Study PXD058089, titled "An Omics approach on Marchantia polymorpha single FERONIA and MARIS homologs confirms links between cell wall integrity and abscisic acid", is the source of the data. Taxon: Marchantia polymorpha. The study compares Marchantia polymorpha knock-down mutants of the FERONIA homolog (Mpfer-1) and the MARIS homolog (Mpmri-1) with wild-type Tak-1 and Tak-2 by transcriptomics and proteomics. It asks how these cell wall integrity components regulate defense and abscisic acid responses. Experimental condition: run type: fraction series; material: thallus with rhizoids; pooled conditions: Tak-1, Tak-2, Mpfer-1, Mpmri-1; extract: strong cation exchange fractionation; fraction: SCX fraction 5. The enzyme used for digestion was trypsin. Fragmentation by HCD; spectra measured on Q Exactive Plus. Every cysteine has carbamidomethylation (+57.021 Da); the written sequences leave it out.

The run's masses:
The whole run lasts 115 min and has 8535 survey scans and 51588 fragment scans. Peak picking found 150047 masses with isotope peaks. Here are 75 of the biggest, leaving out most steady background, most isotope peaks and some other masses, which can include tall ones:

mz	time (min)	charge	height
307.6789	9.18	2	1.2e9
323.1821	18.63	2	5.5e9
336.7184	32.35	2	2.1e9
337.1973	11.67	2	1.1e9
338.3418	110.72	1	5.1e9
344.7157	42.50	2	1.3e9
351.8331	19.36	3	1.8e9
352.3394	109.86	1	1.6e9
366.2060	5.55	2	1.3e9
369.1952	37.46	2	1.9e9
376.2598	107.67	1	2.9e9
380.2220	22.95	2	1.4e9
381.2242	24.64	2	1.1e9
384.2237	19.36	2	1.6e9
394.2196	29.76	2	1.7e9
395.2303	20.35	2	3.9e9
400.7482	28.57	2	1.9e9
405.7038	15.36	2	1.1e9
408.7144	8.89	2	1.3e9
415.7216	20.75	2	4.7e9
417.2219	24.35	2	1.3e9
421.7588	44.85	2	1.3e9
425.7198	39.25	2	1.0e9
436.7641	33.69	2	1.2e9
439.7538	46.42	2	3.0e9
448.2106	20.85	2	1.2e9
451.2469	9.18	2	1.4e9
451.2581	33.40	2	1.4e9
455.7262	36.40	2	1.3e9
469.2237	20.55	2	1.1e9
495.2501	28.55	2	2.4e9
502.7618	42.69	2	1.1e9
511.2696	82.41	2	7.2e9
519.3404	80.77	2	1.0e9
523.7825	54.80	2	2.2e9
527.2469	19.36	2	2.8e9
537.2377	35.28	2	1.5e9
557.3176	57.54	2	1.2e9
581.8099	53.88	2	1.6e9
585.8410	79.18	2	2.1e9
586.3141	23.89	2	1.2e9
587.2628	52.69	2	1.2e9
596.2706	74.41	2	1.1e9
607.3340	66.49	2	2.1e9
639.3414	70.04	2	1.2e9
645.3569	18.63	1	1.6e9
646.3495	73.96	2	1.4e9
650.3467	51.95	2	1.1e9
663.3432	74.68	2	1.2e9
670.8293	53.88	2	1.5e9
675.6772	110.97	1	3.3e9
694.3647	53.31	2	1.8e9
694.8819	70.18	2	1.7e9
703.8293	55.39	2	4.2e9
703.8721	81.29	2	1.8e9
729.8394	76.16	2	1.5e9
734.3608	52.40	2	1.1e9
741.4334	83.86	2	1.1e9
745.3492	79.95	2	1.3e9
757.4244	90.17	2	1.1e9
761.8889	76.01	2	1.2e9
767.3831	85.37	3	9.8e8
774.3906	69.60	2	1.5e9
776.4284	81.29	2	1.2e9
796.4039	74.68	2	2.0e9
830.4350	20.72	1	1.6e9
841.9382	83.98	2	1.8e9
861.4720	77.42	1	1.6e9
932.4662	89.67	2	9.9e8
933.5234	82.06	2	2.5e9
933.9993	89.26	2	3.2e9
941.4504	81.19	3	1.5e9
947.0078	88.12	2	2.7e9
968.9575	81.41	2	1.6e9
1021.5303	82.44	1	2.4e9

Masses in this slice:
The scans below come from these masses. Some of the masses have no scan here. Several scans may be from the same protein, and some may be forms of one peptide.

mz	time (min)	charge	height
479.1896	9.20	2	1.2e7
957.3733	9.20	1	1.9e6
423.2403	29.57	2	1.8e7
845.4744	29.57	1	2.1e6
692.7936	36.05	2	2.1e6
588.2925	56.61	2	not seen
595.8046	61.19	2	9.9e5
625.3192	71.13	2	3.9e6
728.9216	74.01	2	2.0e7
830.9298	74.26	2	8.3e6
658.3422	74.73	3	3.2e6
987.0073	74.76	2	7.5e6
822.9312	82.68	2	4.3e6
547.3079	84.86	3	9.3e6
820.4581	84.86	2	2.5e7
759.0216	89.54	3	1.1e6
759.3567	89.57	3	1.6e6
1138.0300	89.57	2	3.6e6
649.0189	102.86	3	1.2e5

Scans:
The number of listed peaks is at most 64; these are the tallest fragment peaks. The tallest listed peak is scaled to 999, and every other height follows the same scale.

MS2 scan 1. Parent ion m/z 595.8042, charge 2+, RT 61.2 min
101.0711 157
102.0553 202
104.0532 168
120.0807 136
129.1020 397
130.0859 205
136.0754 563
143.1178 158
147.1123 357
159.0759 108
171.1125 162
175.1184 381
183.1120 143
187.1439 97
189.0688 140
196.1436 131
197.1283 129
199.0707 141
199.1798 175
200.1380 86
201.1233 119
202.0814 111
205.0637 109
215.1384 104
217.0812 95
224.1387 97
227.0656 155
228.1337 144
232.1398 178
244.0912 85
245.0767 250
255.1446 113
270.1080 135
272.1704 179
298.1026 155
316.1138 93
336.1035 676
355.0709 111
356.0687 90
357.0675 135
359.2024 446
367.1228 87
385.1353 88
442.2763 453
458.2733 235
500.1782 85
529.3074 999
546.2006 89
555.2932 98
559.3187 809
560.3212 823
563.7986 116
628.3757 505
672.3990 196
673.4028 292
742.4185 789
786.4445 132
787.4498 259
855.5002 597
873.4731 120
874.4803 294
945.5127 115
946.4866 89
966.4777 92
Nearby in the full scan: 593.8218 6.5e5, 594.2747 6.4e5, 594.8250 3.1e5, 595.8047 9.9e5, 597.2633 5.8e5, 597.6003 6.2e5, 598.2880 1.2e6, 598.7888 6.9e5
Likeliest peptide: MGM(ox)LNVSPIGR - favoured or M(ox)GMLNVSPIGR - outside chance
Source protein: Phosphomannomutase (Mp_3g15520, A0AAF6B146)
Annotated peaks for the leading candidate: 104.0532 is immonium M, 175.1184 is y_1, 189.0688 is b_2, 232.1398 is y_2, 336.1035 is b_3, 442.2763 is y_4, 529.3074 is y_5, 546.2006 is b_5-17, 628.3757 is y_6, 742.4185 is y_7, 855.5002 is y_8

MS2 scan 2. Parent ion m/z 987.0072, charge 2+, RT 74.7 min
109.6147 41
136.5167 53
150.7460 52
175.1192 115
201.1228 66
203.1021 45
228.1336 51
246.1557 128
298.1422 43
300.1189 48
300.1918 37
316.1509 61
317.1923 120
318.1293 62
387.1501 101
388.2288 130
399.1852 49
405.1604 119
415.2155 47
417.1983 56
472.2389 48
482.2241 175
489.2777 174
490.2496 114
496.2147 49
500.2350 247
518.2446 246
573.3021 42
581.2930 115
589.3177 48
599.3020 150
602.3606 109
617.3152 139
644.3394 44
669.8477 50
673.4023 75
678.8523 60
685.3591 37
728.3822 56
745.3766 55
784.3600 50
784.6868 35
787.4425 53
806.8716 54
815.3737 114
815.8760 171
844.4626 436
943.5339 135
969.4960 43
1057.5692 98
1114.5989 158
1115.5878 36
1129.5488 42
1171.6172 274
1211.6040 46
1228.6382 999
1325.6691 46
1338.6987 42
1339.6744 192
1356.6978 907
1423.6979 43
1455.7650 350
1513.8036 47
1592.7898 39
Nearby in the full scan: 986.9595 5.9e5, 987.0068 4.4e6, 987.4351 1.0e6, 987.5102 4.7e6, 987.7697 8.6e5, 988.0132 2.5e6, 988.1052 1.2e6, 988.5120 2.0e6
Likeliest peptide: TTDSLVQGGGNVGNALTAAAR - secure
Source protein: Carbohydrate kinase PfkB domain-containing protein (AXG93_4182s1310, A0A176VFG3)
Annotated peaks: 175.1192 is y_1, 201.1228 is internal SL, 203.1021 is b_2, 228.1336 is internal VQ, 246.1557 is y_2, 298.1422 is internal DSL-18, 300.1189 is b_3-18, 300.1918 is internal SLV, 316.1509 is internal DSL, 317.1923 is y_3, 318.1293 is b_3, 387.1501 is b_4-18, 388.2288 is y_4, 405.1604 is b_4, 415.2155 is internal DSLV, 417.1983 is internal TDSL, 489.2777 is y_5, 490.2496 is a_5, 500.2350 is b_5-18, 518.2446 is b_5, 589.3177 is a_6, 599.3020 is b_6-18, 602.3606 is y_6, 617.3152 is b_6, 669.8477 is y_15-18^2, 673.4023 is y_7, 678.8523 is y_15^2, 728.3822 is y_16^2, 745.3766 is b_7, 787.4425 is y_8, 844.4626 is y_9, 943.5339 is y_10, 1057.5692 is y_11, 1114.5989 is y_12, 1129.5488 is b_12, 1171.6172 is y_13, 1211.6040 is y_14-17, 1228.6382 is y_14, 1338.6987 is y_15-18, 1339.6744 is y_15-17, 1356.6978 is y_15, 1455.7650 is y_16

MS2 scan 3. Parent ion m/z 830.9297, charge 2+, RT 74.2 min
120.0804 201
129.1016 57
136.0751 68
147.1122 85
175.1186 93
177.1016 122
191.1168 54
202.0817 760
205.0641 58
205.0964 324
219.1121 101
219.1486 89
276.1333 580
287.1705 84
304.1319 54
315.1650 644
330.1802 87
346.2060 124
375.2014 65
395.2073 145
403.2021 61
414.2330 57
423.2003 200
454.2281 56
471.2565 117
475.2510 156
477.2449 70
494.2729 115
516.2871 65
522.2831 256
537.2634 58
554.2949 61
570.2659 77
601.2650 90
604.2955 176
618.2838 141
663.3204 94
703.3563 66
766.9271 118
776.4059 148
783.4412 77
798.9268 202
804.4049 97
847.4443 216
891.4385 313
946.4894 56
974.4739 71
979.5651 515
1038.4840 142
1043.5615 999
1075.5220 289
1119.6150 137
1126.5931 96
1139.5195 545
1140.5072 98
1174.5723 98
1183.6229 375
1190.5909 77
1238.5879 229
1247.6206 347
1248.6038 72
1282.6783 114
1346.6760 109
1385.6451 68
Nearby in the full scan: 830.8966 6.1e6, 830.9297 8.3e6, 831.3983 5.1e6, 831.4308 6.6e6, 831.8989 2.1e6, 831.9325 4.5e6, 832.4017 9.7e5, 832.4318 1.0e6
Likeliest peptide: SNIVGM(ox)PVALM(ox)LNNR - secure
Source protein: Uncharacterized protein (AXG93_673s1540, A0A176WIM3)
Annotated peaks: 175.1186 is y_1, 202.0817 is b_2, 287.1705 is a_3, 304.1319 is internal VGM(ox), 315.1650 is b_3, 403.2021 is y_3, 414.2330 is b_4, 454.2281 is b_5-17, 471.2565 is b_5, 516.2871 is y_4, 522.2831 is y_9^2, 554.2949 is b_6-64, 601.2650 is b_6-17, 618.2838 is b_6, 663.3204 is y_5, 776.4059 is y_6, 783.4412 is y_7-64, 798.9268 is precursor-64^2, 847.4443 is y_7, 979.5651 is y_9-64, 1043.5615 is y_9, 1126.5931 is y_10-64, 1183.6229 is y_11-64, 1190.5909 is y_10, 1247.6206 is y_11, 1346.6760 is y_12
Probable co-eluting peptide: GFAFVTM(ox)STVEEAQK (2+, m/z 830.90): 147.1122 is y_1, 205.0964 is b_2, 276.1333 is b_3, 346.2060 is y_3, 423.2003 is b_4, 475.2510 is y_4, 604.2955 is y_5, 703.3563 is y_6, 804.4049 is y_7, 891.4385 is y_8, 1139.5195 is y_10, 1238.5879 is y_11

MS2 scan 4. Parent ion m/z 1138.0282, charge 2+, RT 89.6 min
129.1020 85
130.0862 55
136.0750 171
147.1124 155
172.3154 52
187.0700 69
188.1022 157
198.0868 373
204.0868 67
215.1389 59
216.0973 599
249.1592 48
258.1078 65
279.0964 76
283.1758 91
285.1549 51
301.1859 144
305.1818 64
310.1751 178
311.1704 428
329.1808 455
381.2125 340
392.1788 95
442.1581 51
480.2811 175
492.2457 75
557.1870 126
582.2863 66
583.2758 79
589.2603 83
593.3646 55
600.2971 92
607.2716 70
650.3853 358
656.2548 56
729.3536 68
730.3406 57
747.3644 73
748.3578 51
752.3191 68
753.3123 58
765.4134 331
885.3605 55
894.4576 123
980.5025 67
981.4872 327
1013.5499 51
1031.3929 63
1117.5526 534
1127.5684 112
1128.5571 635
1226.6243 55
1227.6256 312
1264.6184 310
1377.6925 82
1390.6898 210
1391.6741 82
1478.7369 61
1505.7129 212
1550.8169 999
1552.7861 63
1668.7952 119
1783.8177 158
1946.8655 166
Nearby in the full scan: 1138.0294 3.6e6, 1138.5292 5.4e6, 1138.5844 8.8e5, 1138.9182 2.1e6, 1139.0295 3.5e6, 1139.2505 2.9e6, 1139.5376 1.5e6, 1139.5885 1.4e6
Likeliest peptide: NTIYDYDYVFSEN(deam)GLVAYK - secure
Source protein: Phosphomannomutase (Mp_3g15520, A0AAF6B146)
Annotated peaks: 129.1020 is y_1-18, 130.0862 is y_1-17, 136.0750 is immonium Y, 147.1124 is y_1, 188.1022 is a_2, 198.0868 is b_2-18, 215.1389 is internal TI, 216.0973 is b_2, 279.0964 is internal YD, 301.1859 is a_3, 310.1751 is y_2, 311.1704 is b_3-18, 329.1808 is b_3, 381.2125 is y_3, 392.1788 is internal IYD, 442.1581 is internal YDY, 480.2811 is y_4, 492.2457 is b_4, 557.1870 is internal YDYD, 589.2603 is b_5-18, 593.3646 is y_5, 607.2716 is b_5, 650.3853 is y_6, 752.3191 is b_6-18, 753.3123 is b_6-17, 765.4134 is y_7, 885.3605 is b_7, 894.4576 is y_8, 981.4872 is y_9, 1031.3929 is b_8-17, 1128.5571 is y_10, 1227.6256 is y_11, 1390.6898 is y_12, 1505.7129 is y_13, 1783.8177 is y_15, 1946.8655 is y_16

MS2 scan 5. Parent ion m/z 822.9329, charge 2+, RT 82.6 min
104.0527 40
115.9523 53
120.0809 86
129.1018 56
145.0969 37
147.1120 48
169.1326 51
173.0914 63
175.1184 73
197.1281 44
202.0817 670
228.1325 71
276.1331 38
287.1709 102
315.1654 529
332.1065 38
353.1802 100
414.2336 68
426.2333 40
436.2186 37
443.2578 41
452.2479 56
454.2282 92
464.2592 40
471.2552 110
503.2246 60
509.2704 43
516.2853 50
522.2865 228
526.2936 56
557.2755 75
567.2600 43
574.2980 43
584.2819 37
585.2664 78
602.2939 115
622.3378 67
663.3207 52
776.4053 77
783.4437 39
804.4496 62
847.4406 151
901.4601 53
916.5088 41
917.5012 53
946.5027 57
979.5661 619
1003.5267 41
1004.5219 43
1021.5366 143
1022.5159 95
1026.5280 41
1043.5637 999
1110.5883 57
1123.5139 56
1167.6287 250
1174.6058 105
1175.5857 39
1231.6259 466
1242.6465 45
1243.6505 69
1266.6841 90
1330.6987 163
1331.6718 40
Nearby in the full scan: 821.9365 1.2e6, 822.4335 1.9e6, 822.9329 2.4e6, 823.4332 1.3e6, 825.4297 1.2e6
Relative to scan 3, the neutral mass is about 15.99 Da lighter. The peaks in common include scan 3's b_5, y_1, y_4, y_5, y_6, y_7, y_9 and y_9^2. Shifted by that mass: that scan's b_6 to 602.2939, y_10 to 1174.6058, y_11 to 1231.6259, y_12 to 1330.6987.
Likeliest peptide: SNIVGMPVALM(ox)LNNR - secure
Source protein: Uncharacterized protein (AXG93_673s1540, A0A176WIM3)
Annotated peaks: 104.0527 is immonium M, 169.1326 is internal PV-28, 175.1184 is y_1, 197.1281 is internal PV, 202.0817 is b_2, 228.1325 is internal NI, 287.1709 is a_3, 315.1654 is b_3, 414.2336 is b_4, 443.2578 is a_5, 454.2282 is b_5-17, 471.2552 is b_5, 516.2853 is y_4, 522.2865 is y_9^2, 574.2980 is a_6, 584.2819 is b_6-18, 585.2664 is b_6-17, 602.2939 is b_6, 663.3207 is y_5, 776.4053 is y_6, 783.4437 is y_7-64, 847.4406 is y_7, 946.5027 is y_8, 979.5661 is y_9-64, 1026.5280 is y_9-17, 1043.5637 is y_9, 1167.6287 is y_11-64, 1174.6058 is y_10, 1231.6259 is y_11, 1242.6465 is b_12, 1243.6505 is b_12+i, 1330.6987 is y_12

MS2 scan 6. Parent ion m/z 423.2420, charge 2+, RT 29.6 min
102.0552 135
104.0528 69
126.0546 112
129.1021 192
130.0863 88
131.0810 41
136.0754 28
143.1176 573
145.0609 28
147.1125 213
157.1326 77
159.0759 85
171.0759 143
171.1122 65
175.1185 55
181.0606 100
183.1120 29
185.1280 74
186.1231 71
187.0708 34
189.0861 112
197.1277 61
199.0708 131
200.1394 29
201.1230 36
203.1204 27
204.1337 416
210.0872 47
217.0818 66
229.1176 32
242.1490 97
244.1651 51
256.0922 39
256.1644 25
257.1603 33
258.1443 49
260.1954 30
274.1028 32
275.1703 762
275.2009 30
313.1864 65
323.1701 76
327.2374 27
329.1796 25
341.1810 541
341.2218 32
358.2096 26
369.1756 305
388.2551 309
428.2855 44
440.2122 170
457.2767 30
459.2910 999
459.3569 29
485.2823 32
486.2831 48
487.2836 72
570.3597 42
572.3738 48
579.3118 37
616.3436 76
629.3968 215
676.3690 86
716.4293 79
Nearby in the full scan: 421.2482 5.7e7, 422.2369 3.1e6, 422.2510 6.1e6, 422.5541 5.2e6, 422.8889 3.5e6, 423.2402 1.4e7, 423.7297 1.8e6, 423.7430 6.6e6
Likeliest peptide: ESGIAIAGK - secure
Source protein: Uncharacterized protein (AXG93_673s1540, A0A176WIM3)
Annotated peaks: 102.0552 is a_1, 129.1021 is y_1-18, 130.0863 is y_1-17, 143.1176 is internal GI-28, 145.0609 is internal SG, 147.1125 is y_1, 157.1326 is internal IA-28, 171.1122 is internal GI, 185.1280 is internal IA, 186.1231 is y_2-18, 189.0861 is a_2, 199.0708 is b_2-18, 204.1337 is y_2, 217.0818 is b_2, 242.1490 is internal GIA, 256.0922 is b_3-18, 256.1644 is internal AIA, 257.1603 is y_3-18, 258.1443 is y_3-17, 274.1028 is b_3, 275.1703 is y_3, 313.1864 is internal AIAG, 329.1796 is internal SGIA, 369.1756 is b_4-18, 388.2551 is y_4, 440.2122 is b_5-18, 459.2910 is y_5, 572.3738 is y_6, 629.3968 is y_7, 716.4293 is y_8

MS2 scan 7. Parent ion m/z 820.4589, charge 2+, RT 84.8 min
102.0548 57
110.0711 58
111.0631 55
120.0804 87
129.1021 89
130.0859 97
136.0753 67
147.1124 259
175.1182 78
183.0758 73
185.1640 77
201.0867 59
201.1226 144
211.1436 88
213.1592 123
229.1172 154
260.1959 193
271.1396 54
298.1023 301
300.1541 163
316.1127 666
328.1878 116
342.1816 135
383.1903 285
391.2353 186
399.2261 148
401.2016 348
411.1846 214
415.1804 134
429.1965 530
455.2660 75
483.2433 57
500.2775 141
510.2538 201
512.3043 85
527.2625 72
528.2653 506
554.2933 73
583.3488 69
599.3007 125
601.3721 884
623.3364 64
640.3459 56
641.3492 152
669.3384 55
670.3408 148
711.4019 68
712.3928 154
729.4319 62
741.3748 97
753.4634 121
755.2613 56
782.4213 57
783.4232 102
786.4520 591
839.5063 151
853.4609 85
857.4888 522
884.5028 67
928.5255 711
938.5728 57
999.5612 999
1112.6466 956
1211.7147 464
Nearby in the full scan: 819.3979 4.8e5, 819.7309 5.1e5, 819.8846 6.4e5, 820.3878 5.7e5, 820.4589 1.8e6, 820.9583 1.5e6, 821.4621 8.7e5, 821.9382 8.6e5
Likeliest peptide: EADIVIAAAGQPLMIK - secure
Source protein: Uncharacterized protein (AXG93_673s1540, A0A176WIM3)
Annotated peaks: 102.0548 is a_1, 129.1021 is y_1-18, 130.0859 is y_1-17, 147.1124 is y_1, 183.0758 is b_2-18, 185.1640 is internal IV-28, 201.0867 is b_2, 201.1226 is internal DI-28, 211.1436 is internal PL, 213.1592 is internal IV, 229.1172 is internal DI, 260.1959 is y_2, 271.1396 is internal AAAG, 298.1023 is b_3-18, 300.1541 is internal ADI, 316.1127 is b_3, 328.1878 is internal DIV, 342.1816 is internal PLM, 391.2353 is y_3, 401.2016 is a_4, 411.1846 is b_4-18, 429.1965 is b_4, 455.2660 is internal PLMI, 510.2538 is b_5-18, 528.2653 is b_5, 601.3721 is y_5, 623.3364 is b_6-18, 641.3492 is b_6, 729.4319 is y_6, 783.4232 is b_8, 786.4520 is y_7, 857.4888 is y_8, 928.5255 is y_9, 999.5612 is y_10, 1112.6466 is y_11, 1211.7147 is y_12

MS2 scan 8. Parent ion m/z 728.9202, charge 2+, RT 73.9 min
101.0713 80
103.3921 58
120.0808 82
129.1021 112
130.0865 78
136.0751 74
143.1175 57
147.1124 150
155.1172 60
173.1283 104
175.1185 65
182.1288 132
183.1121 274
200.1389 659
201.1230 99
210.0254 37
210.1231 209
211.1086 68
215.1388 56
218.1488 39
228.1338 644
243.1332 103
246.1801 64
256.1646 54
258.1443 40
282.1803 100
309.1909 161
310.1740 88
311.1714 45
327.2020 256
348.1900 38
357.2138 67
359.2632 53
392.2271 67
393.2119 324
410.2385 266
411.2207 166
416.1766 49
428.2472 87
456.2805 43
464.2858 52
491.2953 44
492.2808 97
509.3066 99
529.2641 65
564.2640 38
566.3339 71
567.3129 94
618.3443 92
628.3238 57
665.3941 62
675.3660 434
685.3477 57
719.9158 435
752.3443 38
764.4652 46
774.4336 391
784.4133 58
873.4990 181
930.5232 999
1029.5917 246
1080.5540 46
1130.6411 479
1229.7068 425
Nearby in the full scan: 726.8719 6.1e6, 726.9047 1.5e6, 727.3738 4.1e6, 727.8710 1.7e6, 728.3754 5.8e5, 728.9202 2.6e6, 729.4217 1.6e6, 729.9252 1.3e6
Likeliest peptide: QVVTVGVVGGSDLVK - secure
Source protein: Phosphomannomutase (Mp_3g15520, A0AAF6B146)
Annotated peaks: 101.0713 is a_1, 129.1021 is y_1-18, 130.0865 is y_1-17, 147.1124 is y_1, 173.1283 is internal VT-28, 183.1121 is internal VT-18, 200.1389 is a_2, 201.1230 is internal VT, 210.1231 is b_2-18, 211.1086 is b_2-17, 228.1338 is b_2, 246.1801 is y_2, 256.1646 is internal VGV, 258.1443 is internal TVG, 309.1909 is b_3-18, 310.1740 is b_3-17, 327.2020 is b_3, 357.2138 is internal VTVG, 359.2632 is y_3, 410.2385 is b_4-18, 411.2207 is b_4-17, 428.2472 is b_4, 456.2805 is y_4-18, 509.3066 is b_5-18, 566.3339 is b_6-18, 567.3129 is b_6-17, 618.3443 is y_6, 665.3941 is b_7-18, 675.3660 is y_7, 719.9158 is precursor-18^2, 764.4652 is b_8-18, 774.4336 is y_8, 873.4990 is y_9, 930.5232 is y_10, 1029.5917 is y_11, 1130.6411 is y_12, 1229.7068 is y_13

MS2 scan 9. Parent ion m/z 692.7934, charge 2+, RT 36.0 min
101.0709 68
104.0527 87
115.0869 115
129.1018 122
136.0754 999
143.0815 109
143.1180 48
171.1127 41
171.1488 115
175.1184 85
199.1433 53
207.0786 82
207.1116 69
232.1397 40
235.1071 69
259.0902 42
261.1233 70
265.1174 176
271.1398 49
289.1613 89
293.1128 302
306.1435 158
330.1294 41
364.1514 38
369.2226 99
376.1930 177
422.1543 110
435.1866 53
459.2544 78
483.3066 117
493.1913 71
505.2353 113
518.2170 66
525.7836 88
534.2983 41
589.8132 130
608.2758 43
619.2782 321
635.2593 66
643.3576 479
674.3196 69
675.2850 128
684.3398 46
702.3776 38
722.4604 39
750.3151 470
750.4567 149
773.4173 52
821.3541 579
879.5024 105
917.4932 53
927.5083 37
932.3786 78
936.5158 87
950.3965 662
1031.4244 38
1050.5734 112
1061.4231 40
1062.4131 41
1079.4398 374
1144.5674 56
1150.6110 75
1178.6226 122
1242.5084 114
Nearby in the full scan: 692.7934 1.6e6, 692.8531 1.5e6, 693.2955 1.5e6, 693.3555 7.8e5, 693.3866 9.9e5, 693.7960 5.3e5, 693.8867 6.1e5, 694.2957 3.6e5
Likeliest peptide: AAYEEAMNESGGR - secure
Source protein: Rab-GAP TBC domain-containing protein (AXG93_4625s1060, A0A176VT45)
Annotated peaks: 104.0527 is immonium M, 115.0869 is a_2, 136.0754 is immonium Y, 143.0815 is b_2, 175.1184 is y_1, 207.1116 is internal AY-28, 232.1397 is y_2, 235.1071 is internal AY, 259.0902 is internal EE, 265.1174 is internal YE-28, 289.1613 is y_3, 293.1128 is internal YE, 306.1435 is b_3, 330.1294 is internal EEA, 364.1514 is internal AYE, 376.1930 is y_4, 422.1543 is internal YEE, 435.1866 is b_4, 493.1913 is internal AYEE, 505.2353 is y_5, 619.2782 is y_6, 635.2593 is b_6, 750.3151 is y_7, 821.3541 is y_8, 932.3786 is y_9-18, 950.3965 is y_9, 1061.4231 is y_10-18, 1062.4131 is y_10-17, 1079.4398 is y_10, 1242.5084 is y_11
Probable co-eluting peptide: VVQRPAVEGNQMG (2+, m/z 692.85): 199.1433 is b_2, 207.0786 is y_2, 750.4567 is b_7, 879.5024 is b_8, 1050.5734 is b_10, 1178.6226 is b_11

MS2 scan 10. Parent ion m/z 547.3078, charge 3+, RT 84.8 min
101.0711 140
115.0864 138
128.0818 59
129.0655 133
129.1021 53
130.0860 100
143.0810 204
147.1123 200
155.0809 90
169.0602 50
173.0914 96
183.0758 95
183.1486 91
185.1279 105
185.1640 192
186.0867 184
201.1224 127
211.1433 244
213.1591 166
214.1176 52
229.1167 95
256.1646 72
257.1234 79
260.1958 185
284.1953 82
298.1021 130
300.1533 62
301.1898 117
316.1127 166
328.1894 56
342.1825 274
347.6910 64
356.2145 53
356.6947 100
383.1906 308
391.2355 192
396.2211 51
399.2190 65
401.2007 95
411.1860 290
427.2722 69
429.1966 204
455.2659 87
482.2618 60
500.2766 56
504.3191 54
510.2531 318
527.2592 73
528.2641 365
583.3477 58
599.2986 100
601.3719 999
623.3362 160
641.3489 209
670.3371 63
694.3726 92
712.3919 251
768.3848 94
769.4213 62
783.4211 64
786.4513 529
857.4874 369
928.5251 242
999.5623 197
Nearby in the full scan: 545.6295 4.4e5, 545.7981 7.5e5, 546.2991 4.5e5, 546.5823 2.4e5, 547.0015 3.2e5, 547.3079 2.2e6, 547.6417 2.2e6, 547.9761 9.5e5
The same neutral mass as scan 7, at another charge and at about the same time. Recurring here: that scan's y_1, y_2, y_3, y_5, y_7, y_8, y_9 and y_10.
Likeliest peptide: EADIVIAAAGQPLMIK - secure
Source protein: Uncharacterized protein (AXG93_673s1540, A0A176WIM3)
Annotated peaks: 101.0711 is immonium Q, 115.0864 is internal AA-28, 129.0655 is internal AG, 129.1021 is y_1-18, 130.0860 is y_1-17, 143.0810 is internal AA, 147.1123 is y_1, 173.0914 is a_2, 183.0758 is b_2-18, 183.1486 is internal PL-28, 185.1279 is internal IA, 185.1640 is internal IV-28, 186.0867 is internal GQ, 201.1224 is internal DI-28, 211.1433 is internal PL, 213.1591 is internal IV, 214.1176 is internal AAA, 229.1167 is internal DI, 256.1646 is internal IAA, 257.1234 is internal AGQ, 260.1958 is y_2, 284.1953 is internal VIA, 298.1021 is b_3-18, 300.1533 is internal ADI, 301.1898 is y_5^2, 316.1127 is b_3, 342.1825 is internal PLM, 391.2355 is y_3, 396.2211 is internal GQPL, 399.2190 is internal ADIV, 401.2007 is a_4, 411.1860 is b_4-18, 429.1966 is b_4, 455.2659 is internal PLMI, 504.3191 is y_4, 510.2531 is b_5-18, 528.2641 is b_5, 601.3719 is y_5, 623.3362 is b_6-18, 641.3489 is b_6, 694.3726 is b_7-18, 712.3919 is b_7, 769.4213 is y_7-17, 783.4211 is b_8, 786.4513 is y_7, 857.4874 is y_8, 928.5251 is y_9, 999.5623 is y_10

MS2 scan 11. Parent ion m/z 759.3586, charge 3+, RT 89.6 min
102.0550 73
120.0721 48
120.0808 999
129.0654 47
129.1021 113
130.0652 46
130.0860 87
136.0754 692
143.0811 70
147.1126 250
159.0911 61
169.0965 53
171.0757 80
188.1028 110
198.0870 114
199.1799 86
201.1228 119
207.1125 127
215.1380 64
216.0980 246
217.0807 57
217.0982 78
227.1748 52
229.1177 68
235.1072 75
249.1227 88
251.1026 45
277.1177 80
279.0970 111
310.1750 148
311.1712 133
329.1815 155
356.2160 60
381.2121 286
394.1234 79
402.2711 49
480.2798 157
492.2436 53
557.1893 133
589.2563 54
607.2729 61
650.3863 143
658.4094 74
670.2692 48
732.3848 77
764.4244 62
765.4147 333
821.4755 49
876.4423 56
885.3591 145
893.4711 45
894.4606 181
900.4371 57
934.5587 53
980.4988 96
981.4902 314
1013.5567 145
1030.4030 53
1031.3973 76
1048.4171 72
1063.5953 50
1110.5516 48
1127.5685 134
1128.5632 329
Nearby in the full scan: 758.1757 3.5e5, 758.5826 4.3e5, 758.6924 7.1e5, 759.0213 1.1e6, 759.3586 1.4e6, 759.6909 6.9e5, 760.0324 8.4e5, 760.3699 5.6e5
Likeliest peptide: NTIYDYDYVFSEN(deam)GLVAYK as its M+1 isotope - uncertain or NTIYDYDYVFSENGLVAYK as its M+2 isotope - uncertain
Source protein: Phosphomannomutase (Mp_3g15520, A0AAF6B146)
Annotated peaks for the leading candidate: 102.0550 is immonium E, 120.0808 is immonium F, 129.1021 is y_1-18, 130.0860 is y_1-17, 136.0754 is immonium Y, 147.1126 is y_1, 188.1028 is a_2, 198.0870 is b_2-18, 207.1125 is internal FS-28, 215.1380 is internal TI, 216.0980 is b_2, 217.0807 is internal SE, 217.0982 is internal FS-18, 235.1072 is internal FS, 251.1026 is internal YD-28, 279.0970 is internal YD, 310.1750 is y_2, 311.1712 is b_3-18, 329.1815 is b_3, 381.2121 is y_3, 394.1234 is internal DYD, 480.2798 is y_4, 492.2436 is b_4, 557.1893 is internal YDYD, 589.2563 is b_5-18, 607.2729 is b_5, 650.3863 is y_6, 765.4147 is y_7, 876.4423 is y_8-18, 885.3591 is b_7, 894.4606 is y_8, 981.4902 is y_9, 1030.4030 is b_8-18, 1031.3973 is b_8-17, 1048.4171 is b_8, 1110.5516 is y_10-18, 1128.5632 is y_10

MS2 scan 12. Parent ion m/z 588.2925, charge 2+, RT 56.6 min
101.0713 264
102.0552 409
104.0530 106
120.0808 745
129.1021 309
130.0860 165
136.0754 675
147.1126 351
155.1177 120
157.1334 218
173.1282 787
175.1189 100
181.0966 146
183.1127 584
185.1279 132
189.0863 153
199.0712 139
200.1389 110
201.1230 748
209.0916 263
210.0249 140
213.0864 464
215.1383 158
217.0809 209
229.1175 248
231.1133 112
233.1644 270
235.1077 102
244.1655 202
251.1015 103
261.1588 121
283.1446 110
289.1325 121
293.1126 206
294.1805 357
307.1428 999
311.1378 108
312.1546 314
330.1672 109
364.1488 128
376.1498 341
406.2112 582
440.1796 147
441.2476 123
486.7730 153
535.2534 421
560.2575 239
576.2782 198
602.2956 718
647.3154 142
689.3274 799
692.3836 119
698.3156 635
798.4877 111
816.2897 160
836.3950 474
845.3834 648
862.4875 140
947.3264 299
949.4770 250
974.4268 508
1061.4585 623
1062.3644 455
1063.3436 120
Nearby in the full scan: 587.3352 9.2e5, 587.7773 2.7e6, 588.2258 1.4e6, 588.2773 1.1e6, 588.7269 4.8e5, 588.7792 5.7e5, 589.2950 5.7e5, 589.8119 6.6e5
Likeliest peptide: EPLFSPCTPK - secure
Source protein: Uncharacterized protein (AXG93_673s1540, A0A176WIM3)
Annotated peaks: 102.0552 is a_1, 120.0808 is immonium F, 129.1021 is y_1-18, 130.0860 is y_1-17, 147.1126 is y_1, 209.0916 is b_2-18, 244.1655 is y_2, 602.2956 is y_5, 689.3274 is y_6, 836.3950 is y_7, 949.4770 is y_8
Probable co-eluting peptide: LSEFYEVCK (2+, m/z 587.78): 201.1230 is b_2, 307.1428 is y_2, 330.1672 is b_3, 406.2112 is y_3, 535.2534 is y_4, 698.3156 is y_5, 845.3834 is y_6, 974.4268 is y_7, 1061.4585 is y_8

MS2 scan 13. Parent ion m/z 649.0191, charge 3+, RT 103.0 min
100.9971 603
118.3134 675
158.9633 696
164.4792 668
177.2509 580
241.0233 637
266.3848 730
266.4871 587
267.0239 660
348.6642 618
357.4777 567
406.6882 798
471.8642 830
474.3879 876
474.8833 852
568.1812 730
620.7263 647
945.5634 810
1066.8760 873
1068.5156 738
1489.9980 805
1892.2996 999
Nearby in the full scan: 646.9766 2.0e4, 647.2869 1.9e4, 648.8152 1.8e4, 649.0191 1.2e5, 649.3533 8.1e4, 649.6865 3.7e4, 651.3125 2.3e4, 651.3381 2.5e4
Likeliest peptide: no peptide assigned

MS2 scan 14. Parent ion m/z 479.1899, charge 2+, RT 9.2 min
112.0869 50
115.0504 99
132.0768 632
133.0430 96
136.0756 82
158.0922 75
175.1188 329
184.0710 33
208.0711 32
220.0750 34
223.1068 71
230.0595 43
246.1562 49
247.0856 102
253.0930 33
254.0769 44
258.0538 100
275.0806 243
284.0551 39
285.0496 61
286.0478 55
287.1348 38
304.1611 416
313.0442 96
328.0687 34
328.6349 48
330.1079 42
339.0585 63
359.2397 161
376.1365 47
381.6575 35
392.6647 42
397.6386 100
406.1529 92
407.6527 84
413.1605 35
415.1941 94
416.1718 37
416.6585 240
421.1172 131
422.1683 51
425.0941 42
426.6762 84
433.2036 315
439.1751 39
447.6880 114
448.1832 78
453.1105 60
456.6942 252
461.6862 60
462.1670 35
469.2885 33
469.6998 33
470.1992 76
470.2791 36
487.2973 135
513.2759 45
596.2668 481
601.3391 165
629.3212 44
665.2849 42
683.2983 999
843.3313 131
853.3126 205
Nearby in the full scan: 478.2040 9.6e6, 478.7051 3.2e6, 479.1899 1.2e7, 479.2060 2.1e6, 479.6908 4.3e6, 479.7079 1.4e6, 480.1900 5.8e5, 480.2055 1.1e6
Likeliest peptide: NCSYEER - secure
Source protein: Phosphomannomutase (Mp_3g15520, A0AAF6B146)
Annotated peaks: 112.0869 is immonium R-17, 133.0430 is immonium C(cam), 136.0756 is immonium Y, 158.0922 is y_1-17, 175.1188 is y_1, 247.0856 is a_2, 258.0538 is b_2-17, 275.0806 is b_2, 287.1348 is y_2-17, 304.1611 is y_2, 413.1605 is y_6-18^2, 415.1941 is y_3-18, 422.1683 is y_6^2, 433.2036 is y_3, 596.2668 is y_4, 665.2849 is y_5-18, 683.2983 is y_5, 843.3313 is y_6

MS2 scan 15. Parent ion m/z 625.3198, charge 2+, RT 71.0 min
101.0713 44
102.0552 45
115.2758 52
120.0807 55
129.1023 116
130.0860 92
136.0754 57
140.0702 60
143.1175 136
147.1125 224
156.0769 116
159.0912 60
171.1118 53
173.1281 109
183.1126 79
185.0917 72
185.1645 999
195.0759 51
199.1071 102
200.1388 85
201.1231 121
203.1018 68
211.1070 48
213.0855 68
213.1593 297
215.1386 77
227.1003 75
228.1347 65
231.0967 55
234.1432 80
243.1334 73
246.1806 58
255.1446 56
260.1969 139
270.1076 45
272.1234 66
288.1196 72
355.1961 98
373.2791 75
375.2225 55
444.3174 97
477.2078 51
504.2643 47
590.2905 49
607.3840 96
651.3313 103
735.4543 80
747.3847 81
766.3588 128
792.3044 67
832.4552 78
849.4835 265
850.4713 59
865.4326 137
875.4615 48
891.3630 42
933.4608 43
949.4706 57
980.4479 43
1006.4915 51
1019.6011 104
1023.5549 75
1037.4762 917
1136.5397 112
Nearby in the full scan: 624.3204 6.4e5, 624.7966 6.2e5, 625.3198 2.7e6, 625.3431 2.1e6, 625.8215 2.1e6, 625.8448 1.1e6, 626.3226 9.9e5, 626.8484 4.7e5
Likeliest peptide: LVGDVDFEEVK - secure
Source protein: Uncharacterized protein (AXG93_673s1540, A0A176WIM3)
Annotated peaks: 102.0552 is immonium E, 120.0807 is immonium F, 129.1023 is y_1-18, 130.0860 is y_1-17, 147.1125 is y_1, 185.1645 is a_2, 213.1593 is b_2, 246.1806 is y_2, 272.1234 is internal VGD, 375.2225 is y_3, 504.2643 is y_4, 651.3313 is y_5, 766.3588 is y_6, 865.4326 is y_7, 980.4479 is y_8, 1037.4762 is y_9, 1136.5397 is y_10
Probable co-eluting peptide: ETGLNQYAILK (2+, m/z 625.34): 231.0967 is b_2, 260.1969 is y_2, 288.1196 is b_3, 373.2791 is y_3, 444.3174 is y_4, 849.4835 is y_7

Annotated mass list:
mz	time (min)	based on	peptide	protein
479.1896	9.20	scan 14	NCSYEER	Phosphomannomutase (A0AAF6B146)
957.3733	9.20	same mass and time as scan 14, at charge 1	NCSYEER	Phosphomannomutase (A0AAF6B146)
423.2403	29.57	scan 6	ESGIAIAGK	Uncharacterized protein (A0A176WIM3)
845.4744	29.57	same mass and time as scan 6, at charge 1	ESGIAIAGK	Uncharacterized protein (A0A176WIM3)
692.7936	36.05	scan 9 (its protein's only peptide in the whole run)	AAYEEAMNESGGR	Rab-GAP TBC domain-containing protein (A0A176VT45) (rests on one peptide)
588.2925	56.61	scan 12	EPLFSPCTPK	Uncharacterized protein (A0A176WIM3)
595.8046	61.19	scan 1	MGM(ox)LNVSPIGR (site uncertain)	Phosphomannomutase (A0AAF6B146)
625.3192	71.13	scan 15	LVGDVDFEEVK	Uncharacterized protein (A0A176WIM3)
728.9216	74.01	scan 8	QVVTVGVVGGSDLVK	Phosphomannomutase (A0AAF6B146)
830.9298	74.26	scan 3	SNIVGM(ox)PVALM(ox)LNNR	Uncharacterized protein (A0A176WIM3)
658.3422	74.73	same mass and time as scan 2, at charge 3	TTDSLVQGGGNVGNALTAAAR	Carbohydrate kinase PfkB domain-containing protein (A0A176VFG3)
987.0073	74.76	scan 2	TTDSLVQGGGNVGNALTAAAR	Carbohydrate kinase PfkB domain-containing protein (A0A176VFG3)
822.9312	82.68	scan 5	SNIVGMPVALM(ox)LNNR	Uncharacterized protein (A0A176WIM3)
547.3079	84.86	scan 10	EADIVIAAAGQPLMIK	Uncharacterized protein (A0A176WIM3)
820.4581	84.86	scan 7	EADIVIAAAGQPLMIK	Uncharacterized protein (A0A176WIM3)
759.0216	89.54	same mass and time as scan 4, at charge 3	NTIYDYDYVFSEN(deam)GLVAYK	Phosphomannomutase (A0AAF6B146)
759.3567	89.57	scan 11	NTIYDYDYVFSEN(deam)GLVAYK as its M+1 isotope (uncertain)	Phosphomannomutase (A0AAF6B146)
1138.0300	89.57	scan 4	NTIYDYDYVFSEN(deam)GLVAYK	Phosphomannomutase (A0AAF6B146)
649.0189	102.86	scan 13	unknown	-

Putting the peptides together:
- Scans 1, 4, 8, 11 and 14: 4 peptides of Phosphomannomutase (Mp_3g15520, A0AAF6B146). These scans cover residues 88-102, 110-128 and 175-192 of its 296 residues.
- Scans 3, 5, 6, 7, 10, 12 and 15: 5 peptides of Uncharacterized protein (AXG93_673s1540, A0A176WIM3). These scans cover residues 141-150, 158-166, 174-188, 208-223 and 252-262 of its 299 residues.